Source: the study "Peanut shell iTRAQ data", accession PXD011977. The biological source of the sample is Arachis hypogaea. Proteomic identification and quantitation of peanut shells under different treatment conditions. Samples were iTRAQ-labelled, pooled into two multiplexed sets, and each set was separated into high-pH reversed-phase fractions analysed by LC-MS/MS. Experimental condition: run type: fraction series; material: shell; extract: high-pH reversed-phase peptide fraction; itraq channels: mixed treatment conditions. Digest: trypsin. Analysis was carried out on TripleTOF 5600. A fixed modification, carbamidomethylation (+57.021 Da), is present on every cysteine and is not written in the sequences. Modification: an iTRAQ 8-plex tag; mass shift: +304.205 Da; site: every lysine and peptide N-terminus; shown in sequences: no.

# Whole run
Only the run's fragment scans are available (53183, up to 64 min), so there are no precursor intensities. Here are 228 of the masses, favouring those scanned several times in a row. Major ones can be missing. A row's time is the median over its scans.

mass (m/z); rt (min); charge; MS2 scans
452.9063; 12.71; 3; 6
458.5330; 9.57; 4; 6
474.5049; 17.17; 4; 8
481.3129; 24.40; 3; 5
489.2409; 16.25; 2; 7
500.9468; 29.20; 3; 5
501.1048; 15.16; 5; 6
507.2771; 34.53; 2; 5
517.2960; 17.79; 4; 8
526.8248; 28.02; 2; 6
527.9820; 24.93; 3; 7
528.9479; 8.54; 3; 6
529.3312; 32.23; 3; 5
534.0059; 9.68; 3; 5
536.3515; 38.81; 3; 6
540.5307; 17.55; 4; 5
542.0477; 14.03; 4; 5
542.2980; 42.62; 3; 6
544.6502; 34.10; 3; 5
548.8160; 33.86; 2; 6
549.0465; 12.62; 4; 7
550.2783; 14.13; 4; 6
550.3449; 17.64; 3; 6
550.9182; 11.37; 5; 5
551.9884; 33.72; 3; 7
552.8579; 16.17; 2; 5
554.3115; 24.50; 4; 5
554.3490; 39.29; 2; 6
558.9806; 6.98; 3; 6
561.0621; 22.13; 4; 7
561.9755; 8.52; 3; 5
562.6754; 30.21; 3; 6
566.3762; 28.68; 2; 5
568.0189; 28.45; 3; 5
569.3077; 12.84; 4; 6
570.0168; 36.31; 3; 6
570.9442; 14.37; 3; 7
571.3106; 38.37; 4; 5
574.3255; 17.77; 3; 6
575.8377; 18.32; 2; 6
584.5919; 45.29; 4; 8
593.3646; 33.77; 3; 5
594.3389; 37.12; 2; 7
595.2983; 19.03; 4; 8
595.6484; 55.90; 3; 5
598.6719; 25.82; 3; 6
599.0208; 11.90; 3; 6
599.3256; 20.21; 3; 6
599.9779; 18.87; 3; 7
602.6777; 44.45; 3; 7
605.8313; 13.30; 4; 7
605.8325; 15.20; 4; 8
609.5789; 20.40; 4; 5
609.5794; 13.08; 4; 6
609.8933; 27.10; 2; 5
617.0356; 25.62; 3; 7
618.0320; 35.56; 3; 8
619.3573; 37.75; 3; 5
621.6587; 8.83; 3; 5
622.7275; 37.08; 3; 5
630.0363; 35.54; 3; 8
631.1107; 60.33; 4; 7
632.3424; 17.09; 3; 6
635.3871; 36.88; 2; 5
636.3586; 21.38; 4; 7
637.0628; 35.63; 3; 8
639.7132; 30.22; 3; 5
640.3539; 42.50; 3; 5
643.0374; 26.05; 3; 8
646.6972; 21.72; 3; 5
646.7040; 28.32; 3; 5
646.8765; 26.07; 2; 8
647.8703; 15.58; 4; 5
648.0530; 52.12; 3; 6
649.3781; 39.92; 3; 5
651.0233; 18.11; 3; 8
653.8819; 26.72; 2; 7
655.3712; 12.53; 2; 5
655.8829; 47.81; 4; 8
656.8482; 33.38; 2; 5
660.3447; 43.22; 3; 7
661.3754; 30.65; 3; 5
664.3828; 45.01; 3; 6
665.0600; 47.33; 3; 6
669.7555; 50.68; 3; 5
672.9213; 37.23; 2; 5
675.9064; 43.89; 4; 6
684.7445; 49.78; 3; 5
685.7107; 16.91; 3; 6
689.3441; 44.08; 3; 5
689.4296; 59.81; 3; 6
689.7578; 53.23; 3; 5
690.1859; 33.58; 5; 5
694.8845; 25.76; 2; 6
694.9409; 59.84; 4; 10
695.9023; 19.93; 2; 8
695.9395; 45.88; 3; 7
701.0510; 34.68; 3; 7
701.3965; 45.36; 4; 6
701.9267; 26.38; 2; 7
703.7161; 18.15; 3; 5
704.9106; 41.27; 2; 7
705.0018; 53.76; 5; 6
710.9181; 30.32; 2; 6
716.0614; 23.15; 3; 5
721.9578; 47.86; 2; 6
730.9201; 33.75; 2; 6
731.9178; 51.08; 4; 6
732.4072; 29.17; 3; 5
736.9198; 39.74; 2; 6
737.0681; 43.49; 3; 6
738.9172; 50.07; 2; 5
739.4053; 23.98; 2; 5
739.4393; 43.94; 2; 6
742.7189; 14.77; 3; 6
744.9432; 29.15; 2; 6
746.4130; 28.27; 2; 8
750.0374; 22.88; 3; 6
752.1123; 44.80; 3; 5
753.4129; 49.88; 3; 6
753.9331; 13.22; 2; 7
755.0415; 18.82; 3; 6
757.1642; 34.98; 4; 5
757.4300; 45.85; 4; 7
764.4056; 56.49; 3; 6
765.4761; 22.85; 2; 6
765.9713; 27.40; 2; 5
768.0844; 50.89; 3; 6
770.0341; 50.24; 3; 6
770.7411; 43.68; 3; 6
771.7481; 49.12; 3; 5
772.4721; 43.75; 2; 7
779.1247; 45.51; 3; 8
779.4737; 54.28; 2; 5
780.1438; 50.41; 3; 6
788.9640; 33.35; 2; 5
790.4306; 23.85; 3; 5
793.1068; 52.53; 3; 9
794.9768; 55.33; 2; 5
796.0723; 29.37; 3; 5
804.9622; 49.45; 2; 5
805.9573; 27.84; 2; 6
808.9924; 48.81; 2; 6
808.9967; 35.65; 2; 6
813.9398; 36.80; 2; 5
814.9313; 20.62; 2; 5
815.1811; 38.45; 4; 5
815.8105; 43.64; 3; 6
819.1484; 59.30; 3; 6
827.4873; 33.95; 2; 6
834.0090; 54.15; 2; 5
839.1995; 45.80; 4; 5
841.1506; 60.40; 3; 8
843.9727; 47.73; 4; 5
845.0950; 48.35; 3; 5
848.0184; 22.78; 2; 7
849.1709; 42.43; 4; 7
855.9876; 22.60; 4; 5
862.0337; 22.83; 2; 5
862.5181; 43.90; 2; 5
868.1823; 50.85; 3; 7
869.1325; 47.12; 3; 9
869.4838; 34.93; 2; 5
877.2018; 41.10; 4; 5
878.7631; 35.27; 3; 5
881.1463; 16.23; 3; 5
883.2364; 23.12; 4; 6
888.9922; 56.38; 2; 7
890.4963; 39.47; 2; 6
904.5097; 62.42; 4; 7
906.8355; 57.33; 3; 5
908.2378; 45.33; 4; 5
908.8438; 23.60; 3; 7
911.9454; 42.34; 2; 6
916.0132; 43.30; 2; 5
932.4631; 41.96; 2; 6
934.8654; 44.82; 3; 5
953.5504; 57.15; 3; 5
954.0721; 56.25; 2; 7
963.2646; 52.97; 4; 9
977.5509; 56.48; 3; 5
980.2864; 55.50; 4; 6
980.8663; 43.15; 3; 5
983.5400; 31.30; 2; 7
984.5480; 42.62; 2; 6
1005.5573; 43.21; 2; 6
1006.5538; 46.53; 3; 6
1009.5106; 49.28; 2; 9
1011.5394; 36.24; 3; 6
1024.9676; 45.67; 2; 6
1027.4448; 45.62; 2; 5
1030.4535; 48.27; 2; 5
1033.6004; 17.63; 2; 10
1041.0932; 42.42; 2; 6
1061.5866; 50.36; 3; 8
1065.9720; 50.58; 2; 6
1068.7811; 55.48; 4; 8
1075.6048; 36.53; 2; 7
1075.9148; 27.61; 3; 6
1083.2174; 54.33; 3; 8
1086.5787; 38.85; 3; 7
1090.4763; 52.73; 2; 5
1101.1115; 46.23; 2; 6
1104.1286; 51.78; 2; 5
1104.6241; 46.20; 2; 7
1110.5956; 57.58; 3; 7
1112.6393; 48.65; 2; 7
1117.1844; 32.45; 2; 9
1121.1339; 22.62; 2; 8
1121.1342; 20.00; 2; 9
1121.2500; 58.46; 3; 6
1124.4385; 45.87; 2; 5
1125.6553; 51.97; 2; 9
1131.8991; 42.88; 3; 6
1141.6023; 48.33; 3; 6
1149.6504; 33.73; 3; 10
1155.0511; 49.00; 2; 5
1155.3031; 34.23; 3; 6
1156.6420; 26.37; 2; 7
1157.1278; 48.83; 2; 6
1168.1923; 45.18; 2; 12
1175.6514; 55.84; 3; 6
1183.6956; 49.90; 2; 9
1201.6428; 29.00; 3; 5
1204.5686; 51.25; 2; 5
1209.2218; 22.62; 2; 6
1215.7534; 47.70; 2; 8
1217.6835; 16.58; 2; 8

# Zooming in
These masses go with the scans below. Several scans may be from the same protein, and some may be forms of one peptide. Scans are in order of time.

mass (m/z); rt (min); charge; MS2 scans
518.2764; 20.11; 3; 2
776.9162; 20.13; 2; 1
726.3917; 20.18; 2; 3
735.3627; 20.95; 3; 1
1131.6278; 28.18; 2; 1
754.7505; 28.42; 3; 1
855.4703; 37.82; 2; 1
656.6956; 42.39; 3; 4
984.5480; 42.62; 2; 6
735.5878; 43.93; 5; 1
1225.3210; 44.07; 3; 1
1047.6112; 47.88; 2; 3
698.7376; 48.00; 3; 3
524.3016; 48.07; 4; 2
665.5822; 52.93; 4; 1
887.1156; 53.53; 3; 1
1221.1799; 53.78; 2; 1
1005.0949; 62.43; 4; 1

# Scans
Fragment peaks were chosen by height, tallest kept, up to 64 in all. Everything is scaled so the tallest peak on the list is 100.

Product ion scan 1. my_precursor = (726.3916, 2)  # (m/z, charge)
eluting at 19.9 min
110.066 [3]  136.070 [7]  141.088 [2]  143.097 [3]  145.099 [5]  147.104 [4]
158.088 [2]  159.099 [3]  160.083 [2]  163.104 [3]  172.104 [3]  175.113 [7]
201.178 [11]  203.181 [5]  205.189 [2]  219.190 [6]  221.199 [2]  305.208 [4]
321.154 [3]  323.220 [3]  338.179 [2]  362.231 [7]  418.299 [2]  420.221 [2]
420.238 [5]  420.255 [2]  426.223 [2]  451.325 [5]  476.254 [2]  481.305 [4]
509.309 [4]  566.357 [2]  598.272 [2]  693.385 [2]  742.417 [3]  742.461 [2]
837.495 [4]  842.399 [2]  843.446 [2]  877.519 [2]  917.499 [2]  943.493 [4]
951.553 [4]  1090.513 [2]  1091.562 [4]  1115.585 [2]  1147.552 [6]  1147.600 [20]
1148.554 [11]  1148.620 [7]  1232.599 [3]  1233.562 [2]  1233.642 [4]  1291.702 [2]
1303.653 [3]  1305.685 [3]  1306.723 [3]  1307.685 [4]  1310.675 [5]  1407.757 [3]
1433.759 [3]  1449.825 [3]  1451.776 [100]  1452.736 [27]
Proposed sequence: GFTGGLNYYR (0.90)
From: soluble epoxide hydrolase (Ahy_B06g081002, A0A444YJP7)
Ions assigned:
362.231 → b1
305.208 → tag ion
481.305 → a2
509.309 → b2
321.154 → y2-NH3
842.399 → y7
1090.513 → y9
598.272 → y4-NH3
158.088 → y1-NH3
338.179 → y2

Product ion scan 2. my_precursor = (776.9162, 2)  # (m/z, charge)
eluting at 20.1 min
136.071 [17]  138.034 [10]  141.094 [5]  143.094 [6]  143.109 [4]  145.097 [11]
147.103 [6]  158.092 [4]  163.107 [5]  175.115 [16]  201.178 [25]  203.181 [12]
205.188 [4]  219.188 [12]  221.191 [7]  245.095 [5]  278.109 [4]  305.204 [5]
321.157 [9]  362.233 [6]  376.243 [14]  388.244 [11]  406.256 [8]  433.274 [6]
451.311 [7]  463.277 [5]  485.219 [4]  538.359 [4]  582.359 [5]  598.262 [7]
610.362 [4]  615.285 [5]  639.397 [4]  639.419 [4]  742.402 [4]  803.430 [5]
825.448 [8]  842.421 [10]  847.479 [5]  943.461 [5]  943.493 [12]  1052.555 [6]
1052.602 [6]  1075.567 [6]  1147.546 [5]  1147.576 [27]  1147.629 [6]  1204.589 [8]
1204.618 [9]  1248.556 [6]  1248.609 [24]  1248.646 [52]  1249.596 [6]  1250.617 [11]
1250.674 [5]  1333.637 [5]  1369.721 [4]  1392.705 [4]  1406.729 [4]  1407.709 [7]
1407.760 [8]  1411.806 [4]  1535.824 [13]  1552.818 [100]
Relative to scan 1, this peptide measures about 101.05 Da heavier. Shifted by that mass: that scan's b1 to 463.277 (b2 here), b2 to 610.362 (b3 here), y7 to 943.461 (y8 here).
Proposed sequence: TGFTGGLNYYR (0.90)
From: soluble epoxide hydrolase (Ahy_B06g081002, A0A444YJP7)
Ions assigned:
175.115 → y1
842.421 → y7
321.157 → y2-NH3
825.448 → b6
406.256 → b1
598.262 → y4-NH3
1052.555 → b8
463.277 → b2
615.285 → y4
1147.546 → y10
943.461 → y8
582.359 → a3
610.362 → b3
158.092 → y1-NH3

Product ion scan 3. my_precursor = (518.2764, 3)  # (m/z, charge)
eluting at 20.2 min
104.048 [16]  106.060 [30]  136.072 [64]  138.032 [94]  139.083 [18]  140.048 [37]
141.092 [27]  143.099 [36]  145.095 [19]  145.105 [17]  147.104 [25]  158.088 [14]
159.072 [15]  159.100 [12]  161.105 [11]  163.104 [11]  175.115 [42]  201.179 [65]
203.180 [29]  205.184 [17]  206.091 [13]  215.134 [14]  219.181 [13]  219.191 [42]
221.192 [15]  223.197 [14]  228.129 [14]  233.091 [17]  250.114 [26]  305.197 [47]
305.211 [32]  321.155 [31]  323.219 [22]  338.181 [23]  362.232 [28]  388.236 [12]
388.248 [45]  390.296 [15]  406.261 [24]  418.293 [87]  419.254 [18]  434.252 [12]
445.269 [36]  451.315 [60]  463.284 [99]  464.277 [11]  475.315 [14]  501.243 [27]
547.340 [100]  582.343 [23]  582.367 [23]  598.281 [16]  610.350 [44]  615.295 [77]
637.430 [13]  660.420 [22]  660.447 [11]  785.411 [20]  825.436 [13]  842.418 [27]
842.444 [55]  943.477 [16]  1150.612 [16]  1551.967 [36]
Same neutral mass as scan 2, at another charge and at about the same time. The peaks in common include scan 2's b1, b2, b3, b6, y4, y7 and y8.
Proposed sequence: TGFTGGLNYYR (0.99)
From: soluble epoxide hydrolase (Ahy_B06g081002, A0A444YJP7)
Ions assigned:
463.284 → b2
615.295 → y4
610.350 → b3
445.269 → b2-H2O
305.211 → tag ion
321.155 → y2-NH3
501.243 → y3
842.418 → y7
406.261 → b1
338.181 → y2
943.477 → y8
825.436 → b6

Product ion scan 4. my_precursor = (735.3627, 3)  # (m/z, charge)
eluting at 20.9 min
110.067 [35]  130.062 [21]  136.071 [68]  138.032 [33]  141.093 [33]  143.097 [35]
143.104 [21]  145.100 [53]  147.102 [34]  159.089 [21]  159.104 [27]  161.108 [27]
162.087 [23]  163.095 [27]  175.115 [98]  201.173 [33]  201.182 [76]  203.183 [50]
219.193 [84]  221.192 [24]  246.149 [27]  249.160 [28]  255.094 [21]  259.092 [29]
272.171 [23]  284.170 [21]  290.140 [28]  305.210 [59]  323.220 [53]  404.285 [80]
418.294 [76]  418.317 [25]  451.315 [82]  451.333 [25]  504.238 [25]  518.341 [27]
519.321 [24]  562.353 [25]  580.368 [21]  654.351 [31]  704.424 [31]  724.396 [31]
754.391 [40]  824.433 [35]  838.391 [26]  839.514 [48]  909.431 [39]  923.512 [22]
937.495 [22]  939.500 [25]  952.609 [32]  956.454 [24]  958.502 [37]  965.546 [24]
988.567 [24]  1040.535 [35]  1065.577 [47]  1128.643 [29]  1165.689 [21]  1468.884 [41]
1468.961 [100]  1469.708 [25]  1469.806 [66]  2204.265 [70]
Proposed sequence: VNWEDSETTNASYIDR (0.60)
From: BAT2 N-terminal domain-containing protein (Ahy_B01g054763, A0A445AUC0), if the peptide is right
Ions assigned:
404.285 → b1
290.140 → y2
838.391 → y7
159.089 → imm W

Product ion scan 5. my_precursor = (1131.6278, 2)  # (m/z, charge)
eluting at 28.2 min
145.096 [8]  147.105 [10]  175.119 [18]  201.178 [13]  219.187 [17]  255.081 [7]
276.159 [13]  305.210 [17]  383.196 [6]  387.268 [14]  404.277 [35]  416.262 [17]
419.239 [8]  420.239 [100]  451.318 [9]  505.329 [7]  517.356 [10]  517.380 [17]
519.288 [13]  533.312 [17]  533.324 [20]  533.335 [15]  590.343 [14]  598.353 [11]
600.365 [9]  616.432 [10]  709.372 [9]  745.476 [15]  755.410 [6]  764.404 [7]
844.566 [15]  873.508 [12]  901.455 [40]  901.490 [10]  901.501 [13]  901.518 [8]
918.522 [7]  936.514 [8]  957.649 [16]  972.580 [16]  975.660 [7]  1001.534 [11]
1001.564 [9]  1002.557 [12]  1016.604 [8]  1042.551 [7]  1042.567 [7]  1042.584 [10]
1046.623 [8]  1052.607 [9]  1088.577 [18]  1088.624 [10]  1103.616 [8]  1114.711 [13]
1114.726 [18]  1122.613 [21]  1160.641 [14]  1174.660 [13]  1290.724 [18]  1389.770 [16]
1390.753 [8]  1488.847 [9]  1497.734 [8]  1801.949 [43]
Proposed sequence: DIGPSVVMASPSGLQSGLSR (0.99)
From: Cleavage and polyadenylation specificity factor subunit 3-I (Ahy_A07g034539, A0A445CC43)
Ions assigned:
420.239 → b1
1122.613 → parent-H2O++
533.324 → b2
175.119 → y1
1088.577 → y11
305.210 → tag ion
972.580 → b7
590.343 → b3
1174.660 → b9
519.288 → y5
873.508 → b6
1001.534 → y10
1103.616 → b8
505.329 → a2

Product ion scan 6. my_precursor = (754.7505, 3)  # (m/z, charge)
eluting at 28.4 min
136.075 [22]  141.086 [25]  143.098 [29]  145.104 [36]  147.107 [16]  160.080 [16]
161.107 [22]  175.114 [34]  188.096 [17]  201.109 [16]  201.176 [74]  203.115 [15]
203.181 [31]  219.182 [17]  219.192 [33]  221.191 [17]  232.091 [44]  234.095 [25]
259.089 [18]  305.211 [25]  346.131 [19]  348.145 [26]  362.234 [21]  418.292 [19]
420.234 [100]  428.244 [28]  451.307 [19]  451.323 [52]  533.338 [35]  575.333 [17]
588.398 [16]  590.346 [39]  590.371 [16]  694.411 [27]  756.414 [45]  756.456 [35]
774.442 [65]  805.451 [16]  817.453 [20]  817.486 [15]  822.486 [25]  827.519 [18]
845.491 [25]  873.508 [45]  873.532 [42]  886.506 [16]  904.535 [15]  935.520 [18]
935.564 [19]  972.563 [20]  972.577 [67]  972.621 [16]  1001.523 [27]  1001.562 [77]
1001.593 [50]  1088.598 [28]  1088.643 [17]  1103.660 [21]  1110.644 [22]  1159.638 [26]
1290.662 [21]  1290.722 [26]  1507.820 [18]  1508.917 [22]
The same neutral mass as scan 5, in a different charge state and at about the same time. The peaks in common include scan 5's b1, b3, b6, b7 and y10.
Proposed sequence: DIGPSVVMASPSGLQSGLSR (0.90)
From: Cleavage and polyadenylation specificity factor subunit 3-I (Ahy_A07g034539, A0A445CC43)
Ions assigned:
420.234 → b1
774.442 → b5
873.508 → b6
756.414 → b5-H2O
590.346 → b3
1001.523 → y10
305.211 → tag ion
1290.662 → y13
972.563 → b7
817.453 → y8

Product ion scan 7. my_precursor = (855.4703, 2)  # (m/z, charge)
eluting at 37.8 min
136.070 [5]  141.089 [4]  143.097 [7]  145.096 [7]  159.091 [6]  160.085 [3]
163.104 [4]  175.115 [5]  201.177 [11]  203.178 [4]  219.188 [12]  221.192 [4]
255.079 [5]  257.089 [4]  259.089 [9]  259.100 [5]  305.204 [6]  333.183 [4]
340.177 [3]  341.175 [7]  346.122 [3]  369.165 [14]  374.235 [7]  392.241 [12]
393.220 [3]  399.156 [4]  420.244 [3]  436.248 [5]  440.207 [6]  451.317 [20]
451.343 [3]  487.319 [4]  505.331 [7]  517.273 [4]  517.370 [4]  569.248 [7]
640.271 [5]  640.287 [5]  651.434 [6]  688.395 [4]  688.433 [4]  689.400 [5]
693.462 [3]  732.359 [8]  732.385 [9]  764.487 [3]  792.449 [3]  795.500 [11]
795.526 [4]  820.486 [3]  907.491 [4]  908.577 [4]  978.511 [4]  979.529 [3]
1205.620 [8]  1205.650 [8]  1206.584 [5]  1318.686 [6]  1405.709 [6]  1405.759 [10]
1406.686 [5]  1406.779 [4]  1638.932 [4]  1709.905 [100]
Proposed sequence: SLPSMSDILEASR (0.90)
From: Uncharacterized protein (Ahy_B09g098651, A0A444XSG6)
Ions assigned:
1709.905 → parent
392.241 → b1
505.331 → b2
1318.686 → y12
175.115 → y1
689.400 → b4
688.395 → y6
333.183 → y3
487.319 → b2-H2O
907.491 → b6

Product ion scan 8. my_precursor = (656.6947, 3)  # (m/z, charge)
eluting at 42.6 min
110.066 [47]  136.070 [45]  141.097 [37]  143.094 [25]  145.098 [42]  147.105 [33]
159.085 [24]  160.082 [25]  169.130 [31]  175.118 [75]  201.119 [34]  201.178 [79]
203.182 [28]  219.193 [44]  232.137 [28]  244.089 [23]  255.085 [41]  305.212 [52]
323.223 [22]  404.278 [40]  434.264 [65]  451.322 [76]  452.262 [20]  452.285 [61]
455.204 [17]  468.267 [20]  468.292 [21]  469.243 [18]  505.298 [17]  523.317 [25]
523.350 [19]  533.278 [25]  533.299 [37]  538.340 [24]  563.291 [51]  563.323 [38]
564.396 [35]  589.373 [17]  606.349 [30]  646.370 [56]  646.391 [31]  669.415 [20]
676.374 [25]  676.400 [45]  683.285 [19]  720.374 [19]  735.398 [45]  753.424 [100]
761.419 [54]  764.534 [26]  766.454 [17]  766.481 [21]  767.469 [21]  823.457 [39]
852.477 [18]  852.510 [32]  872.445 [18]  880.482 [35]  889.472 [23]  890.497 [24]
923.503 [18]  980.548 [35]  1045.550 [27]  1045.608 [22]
Proposed sequence: FATEVAGVQDLGMLGR (0.99)
From: NADH dehydrogenase [ubiquinone] iron-sulfur protein 1, mitochondrial (Ahy_A03g011295, A0A445DQB8)
Ions assigned:
175.118 → y1
452.285 → b1
646.370 → y6
305.212 → tag ion
735.398 → b4-H2O
980.548 → b7
606.349 → b3-H2O
232.137 → y2
1045.550 → y10
523.317 → b2
533.278 → y5
889.472 → y8
923.503 → b6
872.445 → y8-NH3
852.477 → b5
505.298 → b2-H2O

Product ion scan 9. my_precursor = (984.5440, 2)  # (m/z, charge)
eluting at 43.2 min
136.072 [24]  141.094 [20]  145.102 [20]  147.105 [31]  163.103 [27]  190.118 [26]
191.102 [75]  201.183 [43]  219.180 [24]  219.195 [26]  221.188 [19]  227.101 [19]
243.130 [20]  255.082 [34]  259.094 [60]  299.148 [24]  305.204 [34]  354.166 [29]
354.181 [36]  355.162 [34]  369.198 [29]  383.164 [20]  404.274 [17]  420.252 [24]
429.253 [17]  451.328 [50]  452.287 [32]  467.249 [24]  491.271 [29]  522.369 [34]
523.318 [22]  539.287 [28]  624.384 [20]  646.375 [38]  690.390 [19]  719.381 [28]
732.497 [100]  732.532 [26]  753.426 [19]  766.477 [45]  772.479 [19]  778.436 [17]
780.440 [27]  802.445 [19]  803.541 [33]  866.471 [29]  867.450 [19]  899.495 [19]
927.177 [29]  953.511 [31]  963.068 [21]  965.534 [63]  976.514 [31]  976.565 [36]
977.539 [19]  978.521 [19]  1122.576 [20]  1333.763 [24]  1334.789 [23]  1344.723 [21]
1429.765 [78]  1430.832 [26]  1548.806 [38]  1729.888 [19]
Same neutral mass as scan 8, in a different charge state. Recurring here: scan 8's b1, b2 and y6.
Proposed sequence: FATEVAGVQDLGMLGR (0.60)
From: NADH dehydrogenase [ubiquinone] iron-sulfur protein 1, mitochondrial (Ahy_A03g011295, A0A445DQB8), if the peptide is right
Ions assigned:
646.375 → y6
452.287 → b1
523.318 → b2

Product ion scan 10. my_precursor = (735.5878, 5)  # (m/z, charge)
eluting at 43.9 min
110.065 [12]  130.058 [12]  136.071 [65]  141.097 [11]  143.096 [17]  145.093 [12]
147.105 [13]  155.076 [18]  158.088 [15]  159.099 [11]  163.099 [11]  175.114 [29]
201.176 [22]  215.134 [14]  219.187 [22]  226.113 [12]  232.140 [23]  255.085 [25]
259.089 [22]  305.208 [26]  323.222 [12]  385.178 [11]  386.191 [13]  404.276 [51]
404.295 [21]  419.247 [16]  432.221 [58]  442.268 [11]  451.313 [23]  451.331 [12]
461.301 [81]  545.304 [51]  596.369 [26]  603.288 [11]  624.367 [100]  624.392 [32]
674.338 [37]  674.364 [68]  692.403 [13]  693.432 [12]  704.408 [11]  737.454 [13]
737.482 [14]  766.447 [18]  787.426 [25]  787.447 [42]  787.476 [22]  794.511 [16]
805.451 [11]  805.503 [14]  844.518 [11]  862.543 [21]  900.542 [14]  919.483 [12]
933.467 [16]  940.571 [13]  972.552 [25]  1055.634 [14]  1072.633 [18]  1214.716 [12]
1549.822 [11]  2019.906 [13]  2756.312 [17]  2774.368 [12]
Proposed sequence: VGYIGPATDFNYDHQHLGTGPQTLLEIAEGR (0.90)
From: NADH dehydrogenase [ubiquinone] iron-sulfur protein 1, mitochondrial (Ahy_A03g011295, A0A445DQB8)
Ions assigned:
624.367 → b3
461.301 → b2
432.221 → y4
404.276 → b1
545.304 → y5
674.338 → y6
596.369 → a3
787.426 → y7
232.140 → y2
2756.312 → b23-H2O
737.454 → b4
2774.368 → b23

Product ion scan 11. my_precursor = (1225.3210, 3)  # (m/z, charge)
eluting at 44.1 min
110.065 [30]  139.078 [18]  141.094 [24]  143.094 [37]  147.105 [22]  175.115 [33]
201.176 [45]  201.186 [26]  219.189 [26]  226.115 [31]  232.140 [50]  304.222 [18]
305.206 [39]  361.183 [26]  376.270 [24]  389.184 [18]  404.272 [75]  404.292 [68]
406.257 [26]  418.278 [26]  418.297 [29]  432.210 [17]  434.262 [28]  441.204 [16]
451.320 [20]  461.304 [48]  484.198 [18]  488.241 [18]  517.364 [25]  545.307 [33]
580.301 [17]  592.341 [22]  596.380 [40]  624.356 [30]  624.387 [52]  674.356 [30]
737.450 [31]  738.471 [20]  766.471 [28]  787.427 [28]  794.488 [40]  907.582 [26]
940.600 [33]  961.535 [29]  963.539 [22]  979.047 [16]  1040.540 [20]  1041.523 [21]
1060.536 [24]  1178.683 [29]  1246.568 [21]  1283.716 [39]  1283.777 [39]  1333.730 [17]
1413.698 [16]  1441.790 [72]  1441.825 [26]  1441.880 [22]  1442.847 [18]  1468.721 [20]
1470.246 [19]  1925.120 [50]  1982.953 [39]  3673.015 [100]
The same neutral mass as scan 10, at another charge and at about the same time. Recurring here: that scan's b2, b3, b4, y2, y5 and y7.
Proposed sequence: VGYIGPATDFNYDHQHLGTGPQTLLEIAEGR (0.90)
From: NADH dehydrogenase [ubiquinone] iron-sulfur protein 1, mitochondrial (Ahy_A03g011295, A0A445DQB8)
Ions assigned:
1441.790 → y14
232.140 → y2
461.304 → b2
596.380 → a3
1283.716 → y12
1982.953 → b15
545.307 → y5
737.450 → b4
674.356 → y6
624.356 → b3
787.427 → y7
361.183 → y3

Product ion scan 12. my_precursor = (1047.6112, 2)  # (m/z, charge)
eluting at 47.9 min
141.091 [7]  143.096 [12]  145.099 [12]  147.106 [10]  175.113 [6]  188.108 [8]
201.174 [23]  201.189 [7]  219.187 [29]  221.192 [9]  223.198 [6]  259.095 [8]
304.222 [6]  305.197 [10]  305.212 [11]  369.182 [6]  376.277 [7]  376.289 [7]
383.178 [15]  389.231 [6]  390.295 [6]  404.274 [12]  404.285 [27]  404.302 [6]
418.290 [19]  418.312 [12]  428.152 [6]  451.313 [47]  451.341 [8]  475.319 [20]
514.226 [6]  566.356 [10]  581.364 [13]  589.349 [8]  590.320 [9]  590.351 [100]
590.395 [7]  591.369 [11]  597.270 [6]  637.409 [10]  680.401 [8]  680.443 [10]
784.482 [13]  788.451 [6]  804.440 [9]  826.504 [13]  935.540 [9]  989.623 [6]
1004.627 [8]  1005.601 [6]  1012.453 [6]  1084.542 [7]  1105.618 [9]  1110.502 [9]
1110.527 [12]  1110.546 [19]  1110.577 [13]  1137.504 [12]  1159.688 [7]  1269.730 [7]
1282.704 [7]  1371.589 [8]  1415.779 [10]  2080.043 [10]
Proposed sequence: VADPTFIGYFIDK (0.99)
From: UDP-N-acetylglucosamine diphosphorylase (Ahy_A03g010383, A0A445DM35)
Ions assigned:
590.351 → b3
451.313 → y1
404.285 → b1
475.319 → b2
826.504 → y4
305.212 → tag ion
1415.779 → b10
566.356 → y2
935.540 → b6
1105.618 → b8
1159.688 → y7
376.289 → a1
788.451 → b5

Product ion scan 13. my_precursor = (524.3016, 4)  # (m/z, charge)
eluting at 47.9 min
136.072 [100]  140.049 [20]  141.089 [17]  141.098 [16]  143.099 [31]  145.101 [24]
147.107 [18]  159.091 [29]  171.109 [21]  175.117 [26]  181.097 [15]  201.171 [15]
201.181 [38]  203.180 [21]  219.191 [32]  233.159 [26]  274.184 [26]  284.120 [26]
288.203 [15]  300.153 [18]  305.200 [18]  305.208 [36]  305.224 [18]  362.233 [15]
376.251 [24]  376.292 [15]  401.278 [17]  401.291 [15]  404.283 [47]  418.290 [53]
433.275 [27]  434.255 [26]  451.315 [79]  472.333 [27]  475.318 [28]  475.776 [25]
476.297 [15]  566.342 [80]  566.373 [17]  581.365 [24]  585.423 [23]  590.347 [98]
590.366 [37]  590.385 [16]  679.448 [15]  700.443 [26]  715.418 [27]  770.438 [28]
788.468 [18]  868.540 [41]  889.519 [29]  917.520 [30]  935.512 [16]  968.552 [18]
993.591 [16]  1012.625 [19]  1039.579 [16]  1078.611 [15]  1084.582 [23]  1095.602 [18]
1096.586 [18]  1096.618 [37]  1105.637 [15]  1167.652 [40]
Same neutral mass as scan 12, at another charge and at about the same time. Recurring here: that scan's b1, b2, b3, b8, y1 and y2.
Proposed sequence: VADPTFIGYFIDK (0.99)
From: UDP-N-acetylglucosamine diphosphorylase (Ahy_A03g010383, A0A445DM35)
Ions assigned:
590.347 → b3
566.342 → y2
451.315 → y1
404.283 → b1
917.520 → b6-H2O
475.318 → b2
770.438 → b5-H2O
935.512 → b6
376.292 → a1
1105.637 → b8

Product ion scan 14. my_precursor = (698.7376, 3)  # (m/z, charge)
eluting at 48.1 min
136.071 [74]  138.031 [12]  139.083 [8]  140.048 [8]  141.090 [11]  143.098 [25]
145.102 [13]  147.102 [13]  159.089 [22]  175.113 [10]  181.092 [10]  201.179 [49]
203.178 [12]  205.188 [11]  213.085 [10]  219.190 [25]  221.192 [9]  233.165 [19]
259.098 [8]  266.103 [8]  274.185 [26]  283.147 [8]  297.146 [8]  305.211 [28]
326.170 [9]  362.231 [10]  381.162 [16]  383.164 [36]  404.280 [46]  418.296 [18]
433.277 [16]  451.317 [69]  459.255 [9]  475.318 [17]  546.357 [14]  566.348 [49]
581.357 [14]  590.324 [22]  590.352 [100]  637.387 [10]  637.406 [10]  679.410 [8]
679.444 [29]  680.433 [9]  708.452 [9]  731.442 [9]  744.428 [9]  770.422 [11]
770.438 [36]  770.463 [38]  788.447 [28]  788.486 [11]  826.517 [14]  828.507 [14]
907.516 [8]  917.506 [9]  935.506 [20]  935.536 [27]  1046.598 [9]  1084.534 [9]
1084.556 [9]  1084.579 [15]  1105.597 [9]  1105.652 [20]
Same neutral mass as scan 13, in a different charge state and at about the same time. Recurring here: that scan's b1, b2, b3, b6, y1 and y2.
Proposed sequence: VADPTFIGYFIDK (0.99)
From: UDP-N-acetylglucosamine diphosphorylase (Ahy_A03g010383, A0A445DM35)
Ions assigned:
590.352 → b3
451.317 → y1
566.348 → y2
404.280 → b1
770.438 → b5-H2O
788.447 → b5
305.211 → tag ion
935.506 → b6
475.318 → b2
1046.598 → y6
917.506 → b6-H2O
1105.597 → b8
907.516 → a6

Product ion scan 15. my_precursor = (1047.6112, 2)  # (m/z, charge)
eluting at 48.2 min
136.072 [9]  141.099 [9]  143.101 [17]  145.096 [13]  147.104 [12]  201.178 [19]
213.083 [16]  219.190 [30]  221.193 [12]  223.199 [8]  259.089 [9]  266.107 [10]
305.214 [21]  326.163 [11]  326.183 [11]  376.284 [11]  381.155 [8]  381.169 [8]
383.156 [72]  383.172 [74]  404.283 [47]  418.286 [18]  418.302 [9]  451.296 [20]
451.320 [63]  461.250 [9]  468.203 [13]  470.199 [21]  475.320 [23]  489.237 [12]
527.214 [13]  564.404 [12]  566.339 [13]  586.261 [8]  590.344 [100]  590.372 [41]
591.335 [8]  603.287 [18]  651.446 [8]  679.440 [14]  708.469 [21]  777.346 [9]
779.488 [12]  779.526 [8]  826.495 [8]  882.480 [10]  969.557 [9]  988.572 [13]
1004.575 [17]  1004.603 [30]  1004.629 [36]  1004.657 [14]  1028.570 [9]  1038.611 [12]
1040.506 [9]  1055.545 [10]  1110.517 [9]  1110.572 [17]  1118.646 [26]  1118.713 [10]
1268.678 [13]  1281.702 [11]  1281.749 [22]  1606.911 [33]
Same precursor as scan 12 and at about the same time. The peaks in common include that scan's b1, b2, b3, y1 and y4.
Proposed sequence: VADPTFIGYFIDK (0.99)
From: UDP-N-acetylglucosamine diphosphorylase (Ahy_A03g010383, A0A445DM35)
Ions assigned:
590.344 → b3
451.320 → y1
404.283 → b1
475.320 → b2
305.214 → tag ion
679.440 → y3
1268.678 → b9
566.339 → y2
376.284 → a1
1028.570 → y6-H2O
826.495 → y4

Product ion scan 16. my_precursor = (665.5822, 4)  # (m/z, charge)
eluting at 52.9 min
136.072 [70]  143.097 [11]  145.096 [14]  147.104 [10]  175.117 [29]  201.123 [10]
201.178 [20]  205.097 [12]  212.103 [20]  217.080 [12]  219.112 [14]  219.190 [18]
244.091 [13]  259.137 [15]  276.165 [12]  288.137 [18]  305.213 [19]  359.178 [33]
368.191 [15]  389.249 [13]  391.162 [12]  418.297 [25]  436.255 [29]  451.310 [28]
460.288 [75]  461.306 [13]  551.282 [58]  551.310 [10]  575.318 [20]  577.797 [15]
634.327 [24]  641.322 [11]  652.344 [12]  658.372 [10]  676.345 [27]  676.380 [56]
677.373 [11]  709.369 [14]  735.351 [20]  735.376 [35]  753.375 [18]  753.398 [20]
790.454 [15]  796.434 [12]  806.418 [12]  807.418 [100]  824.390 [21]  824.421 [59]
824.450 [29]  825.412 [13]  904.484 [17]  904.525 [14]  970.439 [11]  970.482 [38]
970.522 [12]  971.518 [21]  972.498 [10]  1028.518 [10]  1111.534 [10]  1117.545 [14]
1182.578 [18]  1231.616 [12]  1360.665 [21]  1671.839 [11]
Proposed sequence: MDTTAFGTAVENFYMTDAITR (0.99)
From: a variant or close relative of NADH dehydrogenase [ubiquinone] iron-sulfur protein 1, mitochondrial (Ahy_A03g011295, A0A445DQB8)
Ions assigned:
807.418 → y7
460.288 → y4
824.421 → b5
551.282 → b2
970.482 → y8
735.376 → b4-H2O
436.255 → b1
175.117 → y1
634.327 → b3-H2O
575.318 → y5
305.213 → tag ion
1182.578 → b9-H2O
753.375 → b4
259.137 → y2-NH3
1117.545 → y9
219.112 → internal AF
389.249 → y3
205.097 → internal FG
391.162 → internal ENF
276.165 → y2
1028.518 → b7
1111.534 → b8-H2O

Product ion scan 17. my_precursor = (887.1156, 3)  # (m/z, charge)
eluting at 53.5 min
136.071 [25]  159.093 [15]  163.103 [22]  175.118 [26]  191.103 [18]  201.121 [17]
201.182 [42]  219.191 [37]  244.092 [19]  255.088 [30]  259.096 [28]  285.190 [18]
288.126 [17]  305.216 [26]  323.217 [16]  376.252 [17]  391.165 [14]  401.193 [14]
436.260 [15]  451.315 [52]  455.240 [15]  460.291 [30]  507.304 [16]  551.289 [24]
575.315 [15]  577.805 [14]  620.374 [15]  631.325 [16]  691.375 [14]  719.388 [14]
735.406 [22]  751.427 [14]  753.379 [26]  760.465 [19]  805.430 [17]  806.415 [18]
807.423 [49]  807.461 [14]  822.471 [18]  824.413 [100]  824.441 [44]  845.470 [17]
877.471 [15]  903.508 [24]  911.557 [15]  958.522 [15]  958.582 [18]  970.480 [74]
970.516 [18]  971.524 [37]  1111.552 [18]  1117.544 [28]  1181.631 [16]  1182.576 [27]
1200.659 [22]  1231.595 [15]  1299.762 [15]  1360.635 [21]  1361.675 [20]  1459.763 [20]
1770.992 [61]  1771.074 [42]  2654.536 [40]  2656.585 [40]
The same neutral mass as scan 16, in a different charge state. Recurring here: scan 16's b4, b5, y1, y4, y5, y7, y8 and y9.
Proposed sequence: MDTTAFGTAVENFYMTDAITR (0.99)
From: a variant or close relative of NADH dehydrogenase [ubiquinone] iron-sulfur protein 1, mitochondrial (Ahy_A03g011295, A0A445DQB8)
Ions assigned:
824.413 → b5
970.480 → y8
807.423 → y7
460.291 → y4
1117.544 → y9
1182.576 → b9-H2O
175.118 → y1
305.216 → tag ion
753.379 → b4
551.289 → b2
1360.635 → y11
1111.552 → b8-H2O
806.415 → b5-H2O
1231.595 → y10
575.315 → y5
436.260 → b1
391.165 → internal ENF

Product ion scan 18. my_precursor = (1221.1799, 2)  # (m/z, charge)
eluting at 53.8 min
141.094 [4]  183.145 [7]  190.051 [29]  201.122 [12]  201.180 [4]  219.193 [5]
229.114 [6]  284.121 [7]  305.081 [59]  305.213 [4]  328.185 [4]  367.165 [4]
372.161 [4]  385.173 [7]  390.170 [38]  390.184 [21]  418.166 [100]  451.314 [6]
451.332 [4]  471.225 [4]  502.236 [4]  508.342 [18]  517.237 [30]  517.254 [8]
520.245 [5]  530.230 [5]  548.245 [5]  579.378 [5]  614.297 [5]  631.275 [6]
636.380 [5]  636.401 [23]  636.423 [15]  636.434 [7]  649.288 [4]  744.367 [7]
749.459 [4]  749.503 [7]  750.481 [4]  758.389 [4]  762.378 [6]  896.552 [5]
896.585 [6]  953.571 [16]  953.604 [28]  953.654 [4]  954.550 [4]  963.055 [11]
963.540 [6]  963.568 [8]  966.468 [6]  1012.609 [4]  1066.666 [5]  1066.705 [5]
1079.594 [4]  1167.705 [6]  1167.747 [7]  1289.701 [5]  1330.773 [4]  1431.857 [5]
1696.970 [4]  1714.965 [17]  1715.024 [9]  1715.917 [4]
Proposed sequence: unassigned

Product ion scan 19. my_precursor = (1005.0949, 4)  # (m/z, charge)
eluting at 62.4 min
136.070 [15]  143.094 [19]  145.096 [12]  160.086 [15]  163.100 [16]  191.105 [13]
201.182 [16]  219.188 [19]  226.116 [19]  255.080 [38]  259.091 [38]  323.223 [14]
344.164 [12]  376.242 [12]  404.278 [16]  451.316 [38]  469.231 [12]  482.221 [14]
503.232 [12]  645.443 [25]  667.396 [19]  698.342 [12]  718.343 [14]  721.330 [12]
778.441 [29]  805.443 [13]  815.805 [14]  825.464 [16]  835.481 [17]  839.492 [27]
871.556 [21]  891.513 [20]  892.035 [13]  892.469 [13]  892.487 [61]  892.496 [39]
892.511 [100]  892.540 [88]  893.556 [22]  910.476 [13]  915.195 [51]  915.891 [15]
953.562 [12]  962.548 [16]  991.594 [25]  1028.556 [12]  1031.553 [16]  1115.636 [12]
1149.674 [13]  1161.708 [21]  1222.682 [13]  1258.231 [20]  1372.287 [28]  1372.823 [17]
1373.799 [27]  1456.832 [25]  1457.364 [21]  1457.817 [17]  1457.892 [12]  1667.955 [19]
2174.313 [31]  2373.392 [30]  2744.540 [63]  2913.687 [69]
Proposed sequence: VVRPDWN(deam)GLNVLLLHAAQAAALDLGLVPQSEK (0.70); VVRPDWNGLN(deam)VLLLHAAQAAALDLGLVPQSEK (0.10)
The site of the modification is ambiguous.
From: NADH dehydrogenase [ubiquinone] iron-sulfur protein 1, mitochondrial (Ahy_A03g011295, A0A445DQB8), if the peptide is right
Ions assigned (first sequence):
892.511 → y5
2913.687 → b25
915.195 → b23+++
451.316 → y1
2373.392 → b19
778.441 → b11++
1372.287 → b23++
991.594 → y6
1161.708 → y8
1258.231 → b21++
891.513 → b13++
667.396 → y3
404.278 → b1
1222.682 → b20++

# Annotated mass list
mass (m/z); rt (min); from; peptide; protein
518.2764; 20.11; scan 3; TGFTGGLNYYR; soluble epoxide hydrolase (A0A444YJP7)
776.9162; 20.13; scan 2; TGFTGGLNYYR; soluble epoxide hydrolase (A0A444YJP7)
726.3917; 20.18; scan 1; GFTGGLNYYR; soluble epoxide hydrolase (A0A444YJP7)
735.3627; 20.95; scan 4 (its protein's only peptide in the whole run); VNWEDSETTNASYIDR (uncertain); BAT2 N-terminal domain-containing protein (A0A445AUC0), if the peptide is right (rests on one peptide)
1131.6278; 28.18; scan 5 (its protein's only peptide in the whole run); DIGPSVVMASPSGLQSGLSR; Cleavage and polyadenylation specificity factor subunit 3-I (A0A445CC43) (rests on one peptide)
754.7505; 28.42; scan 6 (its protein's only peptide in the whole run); DIGPSVVMASPSGLQSGLSR; Cleavage and polyadenylation specificity factor subunit 3-I (A0A445CC43) (rests on one peptide)
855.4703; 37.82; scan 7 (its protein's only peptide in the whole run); SLPSMSDILEASR; Uncharacterized protein (A0A444XSG6) (rests on one peptide)
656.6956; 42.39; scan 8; FATEVAGVQDLGMLGR; NADH dehydrogenase [ubiquinone] iron-sulfur protein 1, mitochondrial (A0A445DQB8)
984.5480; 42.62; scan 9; FATEVAGVQDLGMLGR (uncertain); NADH dehydrogenase [ubiquinone] iron-sulfur protein 1, mitochondrial (A0A445DQB8), if the peptide is right
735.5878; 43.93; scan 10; VGYIGPATDFNYDHQHLGTGPQTLLEIAEGR; NADH dehydrogenase [ubiquinone] iron-sulfur protein 1, mitochondrial (A0A445DQB8)
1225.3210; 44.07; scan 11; VGYIGPATDFNYDHQHLGTGPQTLLEIAEGR; NADH dehydrogenase [ubiquinone] iron-sulfur protein 1, mitochondrial (A0A445DQB8)
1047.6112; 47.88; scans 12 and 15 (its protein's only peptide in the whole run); VADPTFIGYFIDK; UDP-N-acetylglucosamine diphosphorylase (A0A445DM35) (rests on one peptide)
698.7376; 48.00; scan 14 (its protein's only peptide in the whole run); VADPTFIGYFIDK; UDP-N-acetylglucosamine diphosphorylase (A0A445DM35) (rests on one peptide)
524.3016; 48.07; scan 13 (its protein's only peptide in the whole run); VADPTFIGYFIDK; UDP-N-acetylglucosamine diphosphorylase (A0A445DM35) (rests on one peptide)
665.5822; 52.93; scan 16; MDTTAFGTAVENFYMTDAITR; a variant or close relative of NADH dehydrogenase [ubiquinone] iron-sulfur protein 1, mitochondrial (A0A445DQB8)
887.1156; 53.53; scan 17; MDTTAFGTAVENFYMTDAITR; a variant or close relative of NADH dehydrogenase [ubiquinone] iron-sulfur protein 1, mitochondrial (A0A445DQB8)
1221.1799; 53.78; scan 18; unassigned; -
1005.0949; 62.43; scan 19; VVRPDWN(deam)GLNVLLLHAAQAAALDLGLVPQSEK (uncertain); NADH dehydrogenase [ubiquinone] iron-sulfur protein 1, mitochondrial (A0A445DQB8), if the peptide is right

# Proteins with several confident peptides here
- Scans 1, 2 and 3: 2 peptides of soluble epoxide hydrolase (Ahy_B06g081002, A0A444YJP7). These scans cover residues 223-233 of its 676 residues.
- Scans 8, 10, 11, 16 and 17: 3 peptides of NADH dehydrogenase [ubiquinone] iron-sulfur protein 1, mitochondrial (Ahy_A03g011295, A0A445DQB8) or of its close relatives. Scans 9 and 19 may belong here too.